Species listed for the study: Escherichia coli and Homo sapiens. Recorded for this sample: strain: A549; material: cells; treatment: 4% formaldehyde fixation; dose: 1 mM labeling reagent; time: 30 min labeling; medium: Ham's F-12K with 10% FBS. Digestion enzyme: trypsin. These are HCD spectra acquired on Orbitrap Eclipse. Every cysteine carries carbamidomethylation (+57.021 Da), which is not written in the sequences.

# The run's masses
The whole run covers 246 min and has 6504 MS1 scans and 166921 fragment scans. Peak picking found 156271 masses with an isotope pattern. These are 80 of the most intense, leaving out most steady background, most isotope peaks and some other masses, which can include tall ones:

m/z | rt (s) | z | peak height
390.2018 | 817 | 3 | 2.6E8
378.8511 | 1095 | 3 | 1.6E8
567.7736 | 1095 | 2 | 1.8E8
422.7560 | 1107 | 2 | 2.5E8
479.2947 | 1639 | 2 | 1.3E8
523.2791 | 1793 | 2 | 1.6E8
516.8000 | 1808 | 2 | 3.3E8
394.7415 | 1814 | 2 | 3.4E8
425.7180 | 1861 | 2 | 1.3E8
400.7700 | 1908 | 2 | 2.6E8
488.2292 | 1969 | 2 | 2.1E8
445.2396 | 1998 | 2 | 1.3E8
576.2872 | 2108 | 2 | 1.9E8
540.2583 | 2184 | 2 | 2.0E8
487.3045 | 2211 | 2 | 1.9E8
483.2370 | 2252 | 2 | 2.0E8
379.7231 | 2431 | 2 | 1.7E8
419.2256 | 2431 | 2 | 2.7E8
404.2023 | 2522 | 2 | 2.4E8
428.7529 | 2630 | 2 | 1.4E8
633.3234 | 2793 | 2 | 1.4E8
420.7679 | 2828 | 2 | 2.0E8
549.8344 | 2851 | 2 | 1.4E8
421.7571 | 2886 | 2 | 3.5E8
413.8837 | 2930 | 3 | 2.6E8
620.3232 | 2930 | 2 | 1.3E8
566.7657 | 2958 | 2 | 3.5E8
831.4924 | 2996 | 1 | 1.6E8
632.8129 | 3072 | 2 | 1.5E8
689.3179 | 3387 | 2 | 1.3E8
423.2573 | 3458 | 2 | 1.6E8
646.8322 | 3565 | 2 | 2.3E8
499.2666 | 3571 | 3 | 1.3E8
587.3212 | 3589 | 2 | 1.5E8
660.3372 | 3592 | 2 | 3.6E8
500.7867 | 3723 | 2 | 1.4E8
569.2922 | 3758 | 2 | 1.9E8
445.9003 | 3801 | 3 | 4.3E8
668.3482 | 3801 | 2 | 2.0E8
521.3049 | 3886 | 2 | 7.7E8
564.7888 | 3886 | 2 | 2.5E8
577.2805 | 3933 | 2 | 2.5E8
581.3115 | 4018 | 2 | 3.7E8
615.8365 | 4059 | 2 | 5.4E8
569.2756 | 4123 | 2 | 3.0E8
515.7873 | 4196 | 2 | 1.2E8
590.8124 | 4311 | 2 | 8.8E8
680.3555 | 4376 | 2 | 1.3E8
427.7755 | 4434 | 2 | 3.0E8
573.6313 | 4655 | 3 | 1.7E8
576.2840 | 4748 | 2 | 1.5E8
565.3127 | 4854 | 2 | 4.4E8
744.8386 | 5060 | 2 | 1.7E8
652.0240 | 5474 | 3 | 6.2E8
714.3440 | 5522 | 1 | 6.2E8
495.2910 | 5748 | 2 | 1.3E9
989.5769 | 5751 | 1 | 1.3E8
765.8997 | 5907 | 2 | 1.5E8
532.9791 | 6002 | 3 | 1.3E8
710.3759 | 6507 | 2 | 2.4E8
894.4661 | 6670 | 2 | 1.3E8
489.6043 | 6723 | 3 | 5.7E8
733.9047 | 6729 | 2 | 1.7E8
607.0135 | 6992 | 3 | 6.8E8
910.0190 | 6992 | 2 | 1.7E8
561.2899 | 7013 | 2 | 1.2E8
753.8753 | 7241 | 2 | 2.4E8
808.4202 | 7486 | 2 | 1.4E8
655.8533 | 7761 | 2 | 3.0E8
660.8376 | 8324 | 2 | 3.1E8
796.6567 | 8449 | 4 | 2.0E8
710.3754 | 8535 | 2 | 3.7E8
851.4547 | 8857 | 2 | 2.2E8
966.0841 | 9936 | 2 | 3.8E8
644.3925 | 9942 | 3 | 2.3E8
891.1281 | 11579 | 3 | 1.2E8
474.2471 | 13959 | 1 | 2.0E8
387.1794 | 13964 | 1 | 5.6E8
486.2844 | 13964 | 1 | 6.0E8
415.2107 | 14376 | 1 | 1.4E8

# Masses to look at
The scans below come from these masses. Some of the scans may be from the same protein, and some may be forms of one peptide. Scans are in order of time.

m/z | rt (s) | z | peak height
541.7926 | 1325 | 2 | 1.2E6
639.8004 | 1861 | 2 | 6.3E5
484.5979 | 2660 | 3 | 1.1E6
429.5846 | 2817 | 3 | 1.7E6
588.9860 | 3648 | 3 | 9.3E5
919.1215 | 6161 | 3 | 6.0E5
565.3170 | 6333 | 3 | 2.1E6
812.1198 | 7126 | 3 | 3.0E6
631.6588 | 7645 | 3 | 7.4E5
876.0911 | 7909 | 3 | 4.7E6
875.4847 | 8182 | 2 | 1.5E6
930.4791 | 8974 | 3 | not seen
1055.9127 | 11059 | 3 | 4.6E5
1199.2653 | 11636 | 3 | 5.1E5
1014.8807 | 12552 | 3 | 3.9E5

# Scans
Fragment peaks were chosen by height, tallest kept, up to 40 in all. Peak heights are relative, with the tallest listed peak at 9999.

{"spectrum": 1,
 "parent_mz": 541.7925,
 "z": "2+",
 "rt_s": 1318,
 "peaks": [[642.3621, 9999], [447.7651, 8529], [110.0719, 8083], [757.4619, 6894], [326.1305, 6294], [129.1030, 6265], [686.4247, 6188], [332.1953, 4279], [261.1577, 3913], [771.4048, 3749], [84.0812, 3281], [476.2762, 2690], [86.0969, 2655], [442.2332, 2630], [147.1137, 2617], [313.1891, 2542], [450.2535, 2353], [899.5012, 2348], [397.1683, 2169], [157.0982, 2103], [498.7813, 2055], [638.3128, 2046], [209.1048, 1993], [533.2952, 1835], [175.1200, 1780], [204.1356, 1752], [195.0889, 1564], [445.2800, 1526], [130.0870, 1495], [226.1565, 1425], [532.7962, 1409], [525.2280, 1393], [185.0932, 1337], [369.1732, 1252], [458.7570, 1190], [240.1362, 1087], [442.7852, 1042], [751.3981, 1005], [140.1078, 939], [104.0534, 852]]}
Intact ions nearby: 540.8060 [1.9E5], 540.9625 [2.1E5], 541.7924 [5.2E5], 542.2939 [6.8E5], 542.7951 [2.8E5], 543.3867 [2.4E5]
Best match: MGHAGAIIAGGK, almost certain, 99%
Explained peaks:
  447.7651 y10^2+
  110.0719 H immonium
  757.4619 y9
  326.1305 b3
  129.1030 y1-18
  686.4247 y8
  332.1953 y4
  261.1577 y3
  84.0812 K-17 immonium
  476.2762 y11^2+
  86.0969 L/I immonium
  147.1137 y1
  313.1891 int(AGAI)
  397.1683 b4
  638.3128 b7
  209.1048 int(HA)
  533.2952 prec-18^2+ M+1
  204.1356 y2
  195.0889 int(GH)
  445.2800 y5
  130.0870 y1-17
  532.7962 prec-18^2+
  525.2280 b6
  369.1732 a4
  751.3981 b8
  104.0534 M immonium

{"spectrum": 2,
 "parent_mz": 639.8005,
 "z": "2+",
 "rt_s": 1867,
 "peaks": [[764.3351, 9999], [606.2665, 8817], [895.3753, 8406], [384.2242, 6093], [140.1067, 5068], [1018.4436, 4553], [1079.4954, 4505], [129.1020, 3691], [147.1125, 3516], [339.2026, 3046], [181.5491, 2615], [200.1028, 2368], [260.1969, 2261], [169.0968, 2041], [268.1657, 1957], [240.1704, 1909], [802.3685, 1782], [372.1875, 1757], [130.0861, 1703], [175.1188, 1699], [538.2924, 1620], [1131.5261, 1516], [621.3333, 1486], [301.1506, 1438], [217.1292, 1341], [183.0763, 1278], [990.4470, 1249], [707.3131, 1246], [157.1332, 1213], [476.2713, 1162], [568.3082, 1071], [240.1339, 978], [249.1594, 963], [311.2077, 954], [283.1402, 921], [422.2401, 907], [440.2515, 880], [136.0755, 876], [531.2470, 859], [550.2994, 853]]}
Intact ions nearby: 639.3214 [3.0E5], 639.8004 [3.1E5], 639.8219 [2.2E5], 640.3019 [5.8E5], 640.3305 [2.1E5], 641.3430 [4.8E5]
Best match: AQK(prop)MGTPSCSR, highly likely, 90%
Explained peaks:
  764.3351 y7
  606.2665 y5
  895.3753 y8
  384.2242 b3
  1079.4954 y9
  200.1028 b2
  175.1188 y1
  183.0763 b2-17
  707.3131 y6
  531.2470 y9-18^2+

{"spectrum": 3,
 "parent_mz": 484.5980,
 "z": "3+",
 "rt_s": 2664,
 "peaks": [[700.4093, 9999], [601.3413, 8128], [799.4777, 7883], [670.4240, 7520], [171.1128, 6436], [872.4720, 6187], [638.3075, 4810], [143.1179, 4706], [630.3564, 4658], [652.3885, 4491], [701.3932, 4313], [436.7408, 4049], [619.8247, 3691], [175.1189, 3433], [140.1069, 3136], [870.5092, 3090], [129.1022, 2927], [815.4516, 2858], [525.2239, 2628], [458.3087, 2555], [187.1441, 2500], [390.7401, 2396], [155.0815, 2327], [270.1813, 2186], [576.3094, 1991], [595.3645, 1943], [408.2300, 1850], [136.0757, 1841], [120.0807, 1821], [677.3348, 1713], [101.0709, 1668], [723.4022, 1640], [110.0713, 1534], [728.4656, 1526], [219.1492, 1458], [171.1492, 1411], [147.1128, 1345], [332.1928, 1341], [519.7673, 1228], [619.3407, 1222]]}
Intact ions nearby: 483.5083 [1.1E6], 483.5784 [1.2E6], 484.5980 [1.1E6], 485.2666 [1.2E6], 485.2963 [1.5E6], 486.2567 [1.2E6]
Best match: MGHAGAIIAGGK(prop)GGAK, about even, 40%
Explained peaks:
  638.3075 b7
  630.3564 y7
  701.3932 y8
  129.1022 y1-18
  525.2239 b6
  110.0713 H immonium
  147.1128 y1
  332.1928 y4

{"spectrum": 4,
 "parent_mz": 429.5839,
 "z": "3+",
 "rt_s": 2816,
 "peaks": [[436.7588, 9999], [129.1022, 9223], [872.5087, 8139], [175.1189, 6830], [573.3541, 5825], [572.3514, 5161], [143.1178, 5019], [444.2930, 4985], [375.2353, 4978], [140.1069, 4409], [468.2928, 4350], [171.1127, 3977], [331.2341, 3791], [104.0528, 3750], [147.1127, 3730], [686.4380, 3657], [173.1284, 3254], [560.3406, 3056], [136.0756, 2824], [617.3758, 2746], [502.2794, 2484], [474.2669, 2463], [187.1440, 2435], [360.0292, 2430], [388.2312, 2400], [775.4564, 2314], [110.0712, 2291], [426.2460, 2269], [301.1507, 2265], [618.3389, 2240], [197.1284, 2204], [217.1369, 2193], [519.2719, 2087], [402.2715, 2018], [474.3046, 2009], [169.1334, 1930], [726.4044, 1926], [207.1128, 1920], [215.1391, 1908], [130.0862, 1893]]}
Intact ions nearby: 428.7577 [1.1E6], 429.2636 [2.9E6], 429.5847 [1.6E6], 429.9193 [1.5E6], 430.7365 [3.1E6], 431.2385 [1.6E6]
Best match: IGIMPGHIHK(prop)K, highly likely, 90%
Explained peaks:
  436.7588 y7^2+
  129.1022 y1-18
  872.5087 y7
  143.1178 a2
  468.2928 y3
  171.1127 b2
  331.2341 y2
  104.0528 M immonium
  147.1127 y1
  502.2794 y8^2+
  388.2312 y6^2+
  775.4564 y6
  110.0712 H immonium
  726.4044 int(PGHIHK(prop))
  130.0862 y1-17

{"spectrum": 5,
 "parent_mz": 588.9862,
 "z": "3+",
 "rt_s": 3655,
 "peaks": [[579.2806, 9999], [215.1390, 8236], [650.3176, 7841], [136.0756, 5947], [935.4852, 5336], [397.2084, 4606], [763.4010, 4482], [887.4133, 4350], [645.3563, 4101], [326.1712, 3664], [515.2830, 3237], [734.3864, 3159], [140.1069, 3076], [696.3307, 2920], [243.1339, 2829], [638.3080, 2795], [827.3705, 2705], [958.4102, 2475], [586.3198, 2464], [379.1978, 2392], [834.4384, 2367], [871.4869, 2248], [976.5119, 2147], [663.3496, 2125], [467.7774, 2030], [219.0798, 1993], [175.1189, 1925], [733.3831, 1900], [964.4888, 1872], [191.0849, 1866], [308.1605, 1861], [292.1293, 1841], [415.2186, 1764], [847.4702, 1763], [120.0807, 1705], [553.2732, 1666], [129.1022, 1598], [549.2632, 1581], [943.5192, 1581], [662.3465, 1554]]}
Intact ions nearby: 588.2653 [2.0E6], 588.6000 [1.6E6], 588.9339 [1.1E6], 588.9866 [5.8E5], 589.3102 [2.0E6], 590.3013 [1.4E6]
Best match: MGHAGAIIAGGK(prop)GGAK(prop)EK, less likely, 30%; or MGHAGAIIAGGK(prop)GGAKEK(prop), less likely, 10%
These differ only in where the modification sits.
Explained peaks, assuming the first:
  645.3563 y6
  638.3080 b7
  733.3831 b8-18
  129.1022 y1-18
  943.5192 y9

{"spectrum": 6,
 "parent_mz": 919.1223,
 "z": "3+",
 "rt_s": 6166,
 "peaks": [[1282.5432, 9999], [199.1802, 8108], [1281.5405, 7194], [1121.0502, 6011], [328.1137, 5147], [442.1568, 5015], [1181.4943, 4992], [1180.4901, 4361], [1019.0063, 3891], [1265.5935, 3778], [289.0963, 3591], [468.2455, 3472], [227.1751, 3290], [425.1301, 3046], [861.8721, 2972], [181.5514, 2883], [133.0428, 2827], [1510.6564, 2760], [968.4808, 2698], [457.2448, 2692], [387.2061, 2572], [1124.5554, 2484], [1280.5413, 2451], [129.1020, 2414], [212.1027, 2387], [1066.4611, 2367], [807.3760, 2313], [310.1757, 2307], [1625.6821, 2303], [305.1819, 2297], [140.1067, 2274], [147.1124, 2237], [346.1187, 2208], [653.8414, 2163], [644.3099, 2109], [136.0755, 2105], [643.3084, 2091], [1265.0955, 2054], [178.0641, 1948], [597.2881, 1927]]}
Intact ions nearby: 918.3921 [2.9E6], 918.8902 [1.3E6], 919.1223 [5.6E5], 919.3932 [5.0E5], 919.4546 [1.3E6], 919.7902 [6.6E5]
Best match: IICQGFTGK(prop)QGTFHSQQALEYGTK, less likely, 35%
Explained peaks:
  199.1802 a2
  1121.0502 y20^2+
  1019.0063 y18^2+
  1265.5935 y22^2+ M+1
  468.2455 y4
  227.1751 b2
  133.0428 C(cam) immonium
  968.4808 y17^2+
  387.2061 b3
  1124.5554 y10
  129.1020 y1-18
  305.1819 y3
  147.1124 y1
  346.1187 int(CQG)
  136.0755 Y immonium
  1265.0955 y22^2+
  597.2881 y5

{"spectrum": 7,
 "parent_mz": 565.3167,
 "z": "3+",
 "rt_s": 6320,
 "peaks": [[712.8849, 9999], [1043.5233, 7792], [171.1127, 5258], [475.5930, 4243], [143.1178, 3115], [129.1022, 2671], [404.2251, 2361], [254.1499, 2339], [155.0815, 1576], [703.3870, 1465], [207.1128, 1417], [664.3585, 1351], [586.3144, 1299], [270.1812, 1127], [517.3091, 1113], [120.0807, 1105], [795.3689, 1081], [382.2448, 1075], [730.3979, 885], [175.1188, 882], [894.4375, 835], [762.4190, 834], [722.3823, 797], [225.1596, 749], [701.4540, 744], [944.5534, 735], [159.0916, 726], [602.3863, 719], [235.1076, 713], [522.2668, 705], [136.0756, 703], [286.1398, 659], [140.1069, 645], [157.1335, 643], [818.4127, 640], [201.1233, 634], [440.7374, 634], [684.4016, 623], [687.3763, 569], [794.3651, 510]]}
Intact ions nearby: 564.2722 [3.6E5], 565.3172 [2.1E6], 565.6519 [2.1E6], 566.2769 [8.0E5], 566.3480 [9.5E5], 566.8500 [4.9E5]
Best match: AVVPGVKPQDWISAAR, almost certain, 99%
Explained peaks:
  712.8849 y13^2+
  1043.5233 y9
  171.1127 b2
  475.5930 y13^3+
  143.1178 a2
  404.2251 y4
  254.1499 int(VPG)
  155.0815 int(PG)
  703.3870 y6
  664.3585 y12^2+
  586.3144 y10^2+
  270.1812 b3
  517.3091 y5
  382.2448 int(PGVK)
  175.1188 y1
  762.4190 y14^2+
  159.0916 W immonium
  522.2668 y9^2+
  818.4127 y7
  201.1233 int(IS)

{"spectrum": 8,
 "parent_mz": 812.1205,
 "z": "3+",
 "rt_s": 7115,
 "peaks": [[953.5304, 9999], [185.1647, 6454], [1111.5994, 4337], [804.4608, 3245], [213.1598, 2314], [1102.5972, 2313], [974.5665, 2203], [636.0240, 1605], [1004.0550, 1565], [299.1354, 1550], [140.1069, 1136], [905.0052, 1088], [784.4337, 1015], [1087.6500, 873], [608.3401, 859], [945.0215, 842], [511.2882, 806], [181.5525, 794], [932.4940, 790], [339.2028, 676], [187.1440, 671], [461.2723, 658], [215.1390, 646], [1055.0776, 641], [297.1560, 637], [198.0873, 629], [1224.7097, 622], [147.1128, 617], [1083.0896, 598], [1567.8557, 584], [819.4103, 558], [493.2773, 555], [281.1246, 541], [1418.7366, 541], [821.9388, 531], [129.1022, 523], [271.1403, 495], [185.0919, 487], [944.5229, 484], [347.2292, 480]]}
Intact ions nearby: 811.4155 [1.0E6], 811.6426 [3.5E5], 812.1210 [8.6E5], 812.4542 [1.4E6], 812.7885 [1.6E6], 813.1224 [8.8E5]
Best match: LVGGTTPGK(prop)GGQTHLGLPVFNTVK, highly likely, 90%
Explained peaks:
  953.5304 y18^2+
  185.1647 a2
  1111.5994 y22^2+
  804.4608 y7
  213.1598 b2
  1102.5972 y22-18^2+
  974.5665 y9
  1004.0550 y19^2+
  905.0052 y17^2+
  784.4337 y15^2+
  1087.6500 y10
  608.3401 y5
  945.0215 y18-17^2+
  511.2882 b6-18
  339.2028 int(PGK(prop))
  461.2723 y4
  1224.7097 y11
  147.1128 y1
  1083.0896 y21^2+
  1567.8557 y15
  129.1022 y1-18
  944.5229 y18-18^2+
  347.2292 y3

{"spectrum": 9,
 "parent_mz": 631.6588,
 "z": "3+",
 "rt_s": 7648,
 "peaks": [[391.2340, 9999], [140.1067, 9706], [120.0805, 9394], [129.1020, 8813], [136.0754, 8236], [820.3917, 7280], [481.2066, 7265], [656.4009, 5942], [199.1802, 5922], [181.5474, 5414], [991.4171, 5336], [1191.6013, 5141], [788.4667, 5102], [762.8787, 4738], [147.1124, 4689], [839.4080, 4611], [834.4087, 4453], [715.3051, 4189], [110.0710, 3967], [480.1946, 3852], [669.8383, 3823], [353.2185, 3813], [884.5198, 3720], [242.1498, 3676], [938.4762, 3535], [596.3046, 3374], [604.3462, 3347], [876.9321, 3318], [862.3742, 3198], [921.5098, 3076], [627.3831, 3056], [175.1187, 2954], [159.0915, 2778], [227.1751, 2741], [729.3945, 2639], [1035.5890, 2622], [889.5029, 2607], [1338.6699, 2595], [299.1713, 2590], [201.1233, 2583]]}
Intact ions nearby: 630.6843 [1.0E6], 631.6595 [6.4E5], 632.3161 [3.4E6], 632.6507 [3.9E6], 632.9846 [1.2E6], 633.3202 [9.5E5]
Best match: GIHEYDFEIK(prop)NVPFK selected as M+1, highly likely, 90%
Explained peaks:
  391.2340 y3
  120.0805 F immonium
  129.1020 y1-18
  136.0754 Y immonium
  991.4171 b8
  788.4667 y6
  147.1124 y1
  715.3051 b6
  110.0710 H immonium
  884.5198 y7-17
  604.3462 y5
  862.3742 b7

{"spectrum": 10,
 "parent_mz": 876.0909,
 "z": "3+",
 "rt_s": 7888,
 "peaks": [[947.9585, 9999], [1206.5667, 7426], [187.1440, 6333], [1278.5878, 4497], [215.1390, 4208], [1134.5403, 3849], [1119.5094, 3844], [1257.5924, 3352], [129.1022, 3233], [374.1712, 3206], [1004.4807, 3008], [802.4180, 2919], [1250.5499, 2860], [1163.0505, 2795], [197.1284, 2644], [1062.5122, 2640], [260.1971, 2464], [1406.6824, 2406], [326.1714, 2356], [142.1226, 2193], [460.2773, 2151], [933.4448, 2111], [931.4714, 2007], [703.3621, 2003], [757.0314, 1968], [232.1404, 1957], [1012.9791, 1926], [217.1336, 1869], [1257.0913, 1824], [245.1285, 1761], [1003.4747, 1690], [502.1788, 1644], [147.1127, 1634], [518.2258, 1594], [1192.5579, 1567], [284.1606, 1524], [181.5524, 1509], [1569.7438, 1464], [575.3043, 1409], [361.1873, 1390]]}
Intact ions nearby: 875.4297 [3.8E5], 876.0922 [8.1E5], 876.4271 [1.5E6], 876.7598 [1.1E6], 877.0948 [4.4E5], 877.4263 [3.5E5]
Best match: ITSGPFEPDLYKSEMEVQDAELK, almost certain, 99%
Explained peaks:
  947.9585 y16^2+
  1206.5667 y21^2+
  187.1440 a2
  1278.5878 y11
  215.1390 b2
  1134.5403 y19^2+
  1119.5094 b20^2+
  1257.5924 y22^2+ M+1
  129.1022 y1-18
  374.1712 int(PFE)
  1163.0505 y20^2+
  197.1284 b2-18
  1062.5122 y9
  260.1971 y2
  1406.6824 y12
  326.1714 int(PDL)
  460.2773 y4
  931.4714 y8
  703.3621 y6
  217.1336 int(PF-28)
  1257.0913 y22^2+
  245.1285 int(PF)
  1003.4747 y17-18^2+
  147.1127 y1
  284.1606 b3-18
  1569.7438 y13
  575.3043 y5
Likely also present: DAEDAMDAMDGAVLDGR (2+), giving y2 232.1404, b5 502.1788, y9 933.4448, y10 1004.4807, y12 1250.5499

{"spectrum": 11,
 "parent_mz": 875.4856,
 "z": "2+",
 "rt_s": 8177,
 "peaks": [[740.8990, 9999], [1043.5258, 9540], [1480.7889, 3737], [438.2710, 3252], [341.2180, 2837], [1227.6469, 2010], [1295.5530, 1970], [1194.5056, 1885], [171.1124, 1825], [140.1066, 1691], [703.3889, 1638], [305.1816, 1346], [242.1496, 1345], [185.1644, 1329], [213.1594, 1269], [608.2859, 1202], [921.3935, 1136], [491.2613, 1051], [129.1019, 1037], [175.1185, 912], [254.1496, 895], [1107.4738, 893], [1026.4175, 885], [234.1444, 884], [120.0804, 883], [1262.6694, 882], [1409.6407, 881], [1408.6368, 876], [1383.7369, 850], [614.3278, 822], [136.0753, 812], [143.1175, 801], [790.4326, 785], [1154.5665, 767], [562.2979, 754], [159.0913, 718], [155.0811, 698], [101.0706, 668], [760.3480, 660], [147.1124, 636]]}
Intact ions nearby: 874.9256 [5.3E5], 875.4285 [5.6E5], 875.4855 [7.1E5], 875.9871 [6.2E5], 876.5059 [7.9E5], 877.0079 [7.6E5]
Best match: AVVPGVK(prop)PQDWISAAR, about even, 40%
Explained peaks:
  740.8990 y13^2+
  1043.5258 y9
  1480.7889 y13
  438.2710 int(PGVK(prop))
  341.2180 int(GVK(prop))
  1227.6469 y10
  171.1124 b2
  703.3889 y6
  175.1185 y1
  254.1496 int(VPG)
  1383.7369 y12
  614.3278 y10^2+
  143.1175 a2
  790.4326 y14^2+
  159.0913 W immonium
  155.0811 int(PG)
  101.0706 Q immonium

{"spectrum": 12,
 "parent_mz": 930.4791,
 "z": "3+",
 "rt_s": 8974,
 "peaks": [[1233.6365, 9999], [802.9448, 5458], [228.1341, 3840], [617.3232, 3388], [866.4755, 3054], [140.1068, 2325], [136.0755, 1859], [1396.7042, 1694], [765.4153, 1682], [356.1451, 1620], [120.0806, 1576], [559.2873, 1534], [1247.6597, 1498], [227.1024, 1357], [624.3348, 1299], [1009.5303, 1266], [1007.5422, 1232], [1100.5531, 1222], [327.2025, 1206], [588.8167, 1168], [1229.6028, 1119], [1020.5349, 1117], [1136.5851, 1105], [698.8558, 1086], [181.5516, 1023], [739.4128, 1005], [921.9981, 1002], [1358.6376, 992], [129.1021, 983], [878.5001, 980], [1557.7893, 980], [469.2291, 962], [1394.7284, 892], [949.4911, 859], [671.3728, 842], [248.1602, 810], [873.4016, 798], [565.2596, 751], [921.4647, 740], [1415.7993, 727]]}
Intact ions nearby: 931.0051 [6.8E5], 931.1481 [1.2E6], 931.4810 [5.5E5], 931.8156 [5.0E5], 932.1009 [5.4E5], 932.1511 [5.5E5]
Best match: VLVSYK(prop)GEN(deam)KAFYPEEISSMVLTK, less likely, 35%
Explained peaks:
  1233.6365 y11
  617.3232 y11^2+
  136.0755 Y immonium
  1396.7042 y12
  765.4153 y7
  356.1451 int(PEE)
  120.0806 F immonium
  1007.5422 y9
  1136.5851 y10
  698.8558 y12^2+
  129.1021 y1-18
  878.5001 y8
  469.2291 int(PEEI)
  248.1602 y2

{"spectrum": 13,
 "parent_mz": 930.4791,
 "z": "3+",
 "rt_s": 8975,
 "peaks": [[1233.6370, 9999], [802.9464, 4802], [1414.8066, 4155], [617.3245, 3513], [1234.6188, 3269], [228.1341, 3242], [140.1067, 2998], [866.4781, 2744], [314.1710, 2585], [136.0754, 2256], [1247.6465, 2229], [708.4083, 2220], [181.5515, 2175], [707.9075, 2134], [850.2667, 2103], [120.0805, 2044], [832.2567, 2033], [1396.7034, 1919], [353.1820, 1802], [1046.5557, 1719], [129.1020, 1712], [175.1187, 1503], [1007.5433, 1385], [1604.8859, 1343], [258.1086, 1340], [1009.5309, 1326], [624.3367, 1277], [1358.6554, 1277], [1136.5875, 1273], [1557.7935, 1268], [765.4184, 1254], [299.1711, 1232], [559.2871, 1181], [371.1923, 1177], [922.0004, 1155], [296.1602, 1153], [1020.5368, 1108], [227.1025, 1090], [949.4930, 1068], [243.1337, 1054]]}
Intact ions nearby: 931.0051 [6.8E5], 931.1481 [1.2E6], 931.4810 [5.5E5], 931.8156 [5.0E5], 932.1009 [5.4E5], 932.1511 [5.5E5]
Best match: VLVSYK(prop)GEN(deam)KAFYPEEISSMVLTK, less likely, 35%
Explained peaks:
  1233.6370 y11
  617.3245 y11^2+
  136.0754 Y immonium
  120.0805 F immonium
  1396.7034 y12
  353.1820 int(K(prop)GE-18)
  129.1020 y1-18
  1007.5433 y9
  1136.5875 y10
  765.4184 y7
  371.1923 int(K(prop)GE)

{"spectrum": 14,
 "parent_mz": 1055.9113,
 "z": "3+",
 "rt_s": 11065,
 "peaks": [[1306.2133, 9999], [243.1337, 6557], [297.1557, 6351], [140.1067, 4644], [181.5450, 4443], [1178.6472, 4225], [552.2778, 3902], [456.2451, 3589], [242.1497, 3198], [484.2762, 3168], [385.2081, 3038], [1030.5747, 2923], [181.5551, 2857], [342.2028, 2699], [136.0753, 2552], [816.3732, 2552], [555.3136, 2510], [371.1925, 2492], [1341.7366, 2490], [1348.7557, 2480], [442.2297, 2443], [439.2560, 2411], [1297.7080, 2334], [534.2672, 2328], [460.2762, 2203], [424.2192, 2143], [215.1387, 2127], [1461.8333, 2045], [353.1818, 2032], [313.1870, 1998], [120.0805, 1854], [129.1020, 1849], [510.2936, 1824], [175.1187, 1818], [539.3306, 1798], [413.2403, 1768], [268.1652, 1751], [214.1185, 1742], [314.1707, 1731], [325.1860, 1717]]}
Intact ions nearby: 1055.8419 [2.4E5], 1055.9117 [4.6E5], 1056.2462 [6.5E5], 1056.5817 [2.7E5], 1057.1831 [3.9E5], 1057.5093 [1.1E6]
Best match: LEVAAAPGTPAQPVAMSLSADKFQVLLAELK, highly likely, 90%
Explained peaks:
  1306.2133 y25^2+
  243.1337 b2
  297.1557 int(PAQ)
  1178.6472 y22^2+
  552.2778 int(PGTPAQ)
  242.1497 int(VAA)
  484.2762 b5
  1030.5747 y19^2+
  342.2028 b3
  555.3136 b6
  371.1925 int(EVAA)
  1341.7366 y26^2+
  1297.7080 y25-17^2+
  460.2762 y4
  424.2192 int(PGTPA)
  215.1387 a2
  1461.8333 y13
  353.1818 int(PGTP)
  313.1870 int(VAAA)
  120.0805 F immonium
  129.1020 y1-18
  413.2403 b4
  268.1652 int(PVA)
  214.1185 int(AAA)
  314.1707 int(LAE)
  325.1860 int(QPV)

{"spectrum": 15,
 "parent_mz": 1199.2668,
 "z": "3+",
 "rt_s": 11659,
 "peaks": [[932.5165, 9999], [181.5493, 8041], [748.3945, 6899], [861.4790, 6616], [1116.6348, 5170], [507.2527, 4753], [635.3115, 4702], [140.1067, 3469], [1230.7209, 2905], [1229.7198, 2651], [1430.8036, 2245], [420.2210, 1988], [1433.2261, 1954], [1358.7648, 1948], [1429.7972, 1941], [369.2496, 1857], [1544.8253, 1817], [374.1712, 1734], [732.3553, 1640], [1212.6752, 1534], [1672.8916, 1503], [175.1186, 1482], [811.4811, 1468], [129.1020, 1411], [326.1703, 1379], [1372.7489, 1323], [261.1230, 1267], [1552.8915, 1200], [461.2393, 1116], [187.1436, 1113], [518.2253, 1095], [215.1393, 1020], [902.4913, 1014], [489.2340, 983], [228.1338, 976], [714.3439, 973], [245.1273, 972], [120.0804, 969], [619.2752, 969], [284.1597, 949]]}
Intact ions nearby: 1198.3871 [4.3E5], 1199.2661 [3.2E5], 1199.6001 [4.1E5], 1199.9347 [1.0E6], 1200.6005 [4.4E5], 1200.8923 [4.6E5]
Best match: ITSGPFEPDLYKSEMEVQDAELK(prop)ALLQSSASR, about even, 40%
Explained peaks:
  932.5165 y9
  748.3945 y7
  861.4790 y8
  1116.6348 y10
  507.2527 y5
  635.3115 y6
  1230.7209 y11 M+1
  1229.7198 y11
  1430.8036 y13 M+1
  420.2210 y4
  1358.7648 y12
  1429.7972 y13
  369.2496 int(LK(prop)A)
  1544.8253 y14
  374.1712 int(PFE)
  732.3553 b7
  1672.8916 y15
  175.1186 y1
  326.1703 int(PDL)
  187.1436 a2
  215.1393 b2
  489.2340 int(PDLY)
  228.1338 int(VQ)
  714.3439 b7-18
  245.1273 y2-17
  120.0804 F immonium
  284.1597 b3-18

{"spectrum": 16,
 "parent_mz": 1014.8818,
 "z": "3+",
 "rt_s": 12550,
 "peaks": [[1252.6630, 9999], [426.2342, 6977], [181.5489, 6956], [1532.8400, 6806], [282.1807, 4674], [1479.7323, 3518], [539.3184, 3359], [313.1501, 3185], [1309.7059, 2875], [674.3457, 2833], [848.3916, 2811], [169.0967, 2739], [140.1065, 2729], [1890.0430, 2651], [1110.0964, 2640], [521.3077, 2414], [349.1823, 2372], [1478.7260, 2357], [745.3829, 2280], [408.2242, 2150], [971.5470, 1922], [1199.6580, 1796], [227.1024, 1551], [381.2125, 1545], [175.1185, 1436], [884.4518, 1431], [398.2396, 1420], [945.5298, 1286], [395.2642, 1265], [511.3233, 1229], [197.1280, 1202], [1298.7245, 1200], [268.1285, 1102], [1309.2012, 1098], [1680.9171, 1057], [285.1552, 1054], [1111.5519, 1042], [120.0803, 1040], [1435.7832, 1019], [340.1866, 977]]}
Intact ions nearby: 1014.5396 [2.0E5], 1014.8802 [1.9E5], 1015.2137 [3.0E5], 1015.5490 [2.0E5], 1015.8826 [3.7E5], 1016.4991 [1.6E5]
Best match: GSPALLPSTPTMPLFPHVLDLLAPLDSSR, almost certain, 99%
Explained peaks:
  1252.6630 y23^2+
  426.2342 b5
  1532.8400 y14
  282.1807 int(PAL)
  539.3184 b6
  313.1501 b4
  1309.7059 y24^2+ M+1
  674.3457 y6
  169.0967 int(PA)
  1890.0430 y17
  1110.0964 y20^2+
  521.3077 b6-18
  349.1823 y3
  745.3829 y7
  408.2242 b5-18
  971.5470 y9
  1199.6580 y11
  175.1185 y1
  398.2396 a5
  945.5298 y17^2+
  395.2642 int(PALL)
  511.3233 a6
  1298.7245 y12
  1309.2012 y24^2+
  285.1552 a4
  120.0803 F immonium
  1435.7832 y13

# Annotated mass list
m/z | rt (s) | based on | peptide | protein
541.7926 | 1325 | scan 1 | MGHAGAIIAGGK | SUCLG1 (or a close relative)
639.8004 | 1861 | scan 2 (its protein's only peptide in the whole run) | AQK(prop)MGTPSCSR | DNAJB12 (rests on one peptide)
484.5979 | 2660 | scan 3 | MGHAGAIIAGGK(prop)GGAK (only a guess) | SUCLG1, if the peptide is right
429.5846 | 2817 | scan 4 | IGIMPGHIHK(prop)K | SUCLG1
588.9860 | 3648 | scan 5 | MGHAGAIIAGGK(prop)GGAK(prop)EK (only a guess) | SUCLG1, if the peptide is right
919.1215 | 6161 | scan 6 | IICQGFTGK(prop)QGTFHSQQALEYGTK (only a guess) | SUCLG1, if the peptide is right
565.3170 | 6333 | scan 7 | AVVPGVKPQDWISAAR | EMC7
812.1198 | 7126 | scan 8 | LVGGTTPGK(prop)GGQTHLGLPVFNTVK | SUCLG1
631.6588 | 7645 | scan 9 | GIHEYDFEIK(prop)NVPFK selected as M+1 | GNA13
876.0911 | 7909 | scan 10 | ITSGPFEPDLYKSEMEVQDAELK | PA2G4
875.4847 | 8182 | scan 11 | AVVPGVK(prop)PQDWISAAR (only a guess) | EMC7, if the peptide is right
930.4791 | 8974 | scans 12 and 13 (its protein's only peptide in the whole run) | VLVSYK(prop)GEN(deam)KAFYPEEISSMVLTK (only a guess) | HSPA1L, if the peptide is right (rests on one peptide)
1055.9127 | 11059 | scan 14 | LEVAAAPGTPAQPVAMSLSADKFQVLLAELK | COMMD4
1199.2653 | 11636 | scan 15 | ITSGPFEPDLYKSEMEVQDAELK(prop)ALLQSSASR (only a guess) | PA2G4, if the peptide is right
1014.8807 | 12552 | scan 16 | GSPALLPSTPTMPLFPHVLDLLAPLDSSR | ZC3H7B

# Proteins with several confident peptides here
- Scans 1, 4 and 8: 3 peptides of Succinate--CoA ligase [ADP/GDP-forming] subunit alpha, mitochondrial (SUCLG1, P53597). These scans cover residues 82-105, 183-193 and 297-308 of its 346 residues. 1 of the peptides could also come from a close relative. Scans 3, 5 and 6 may belong here too.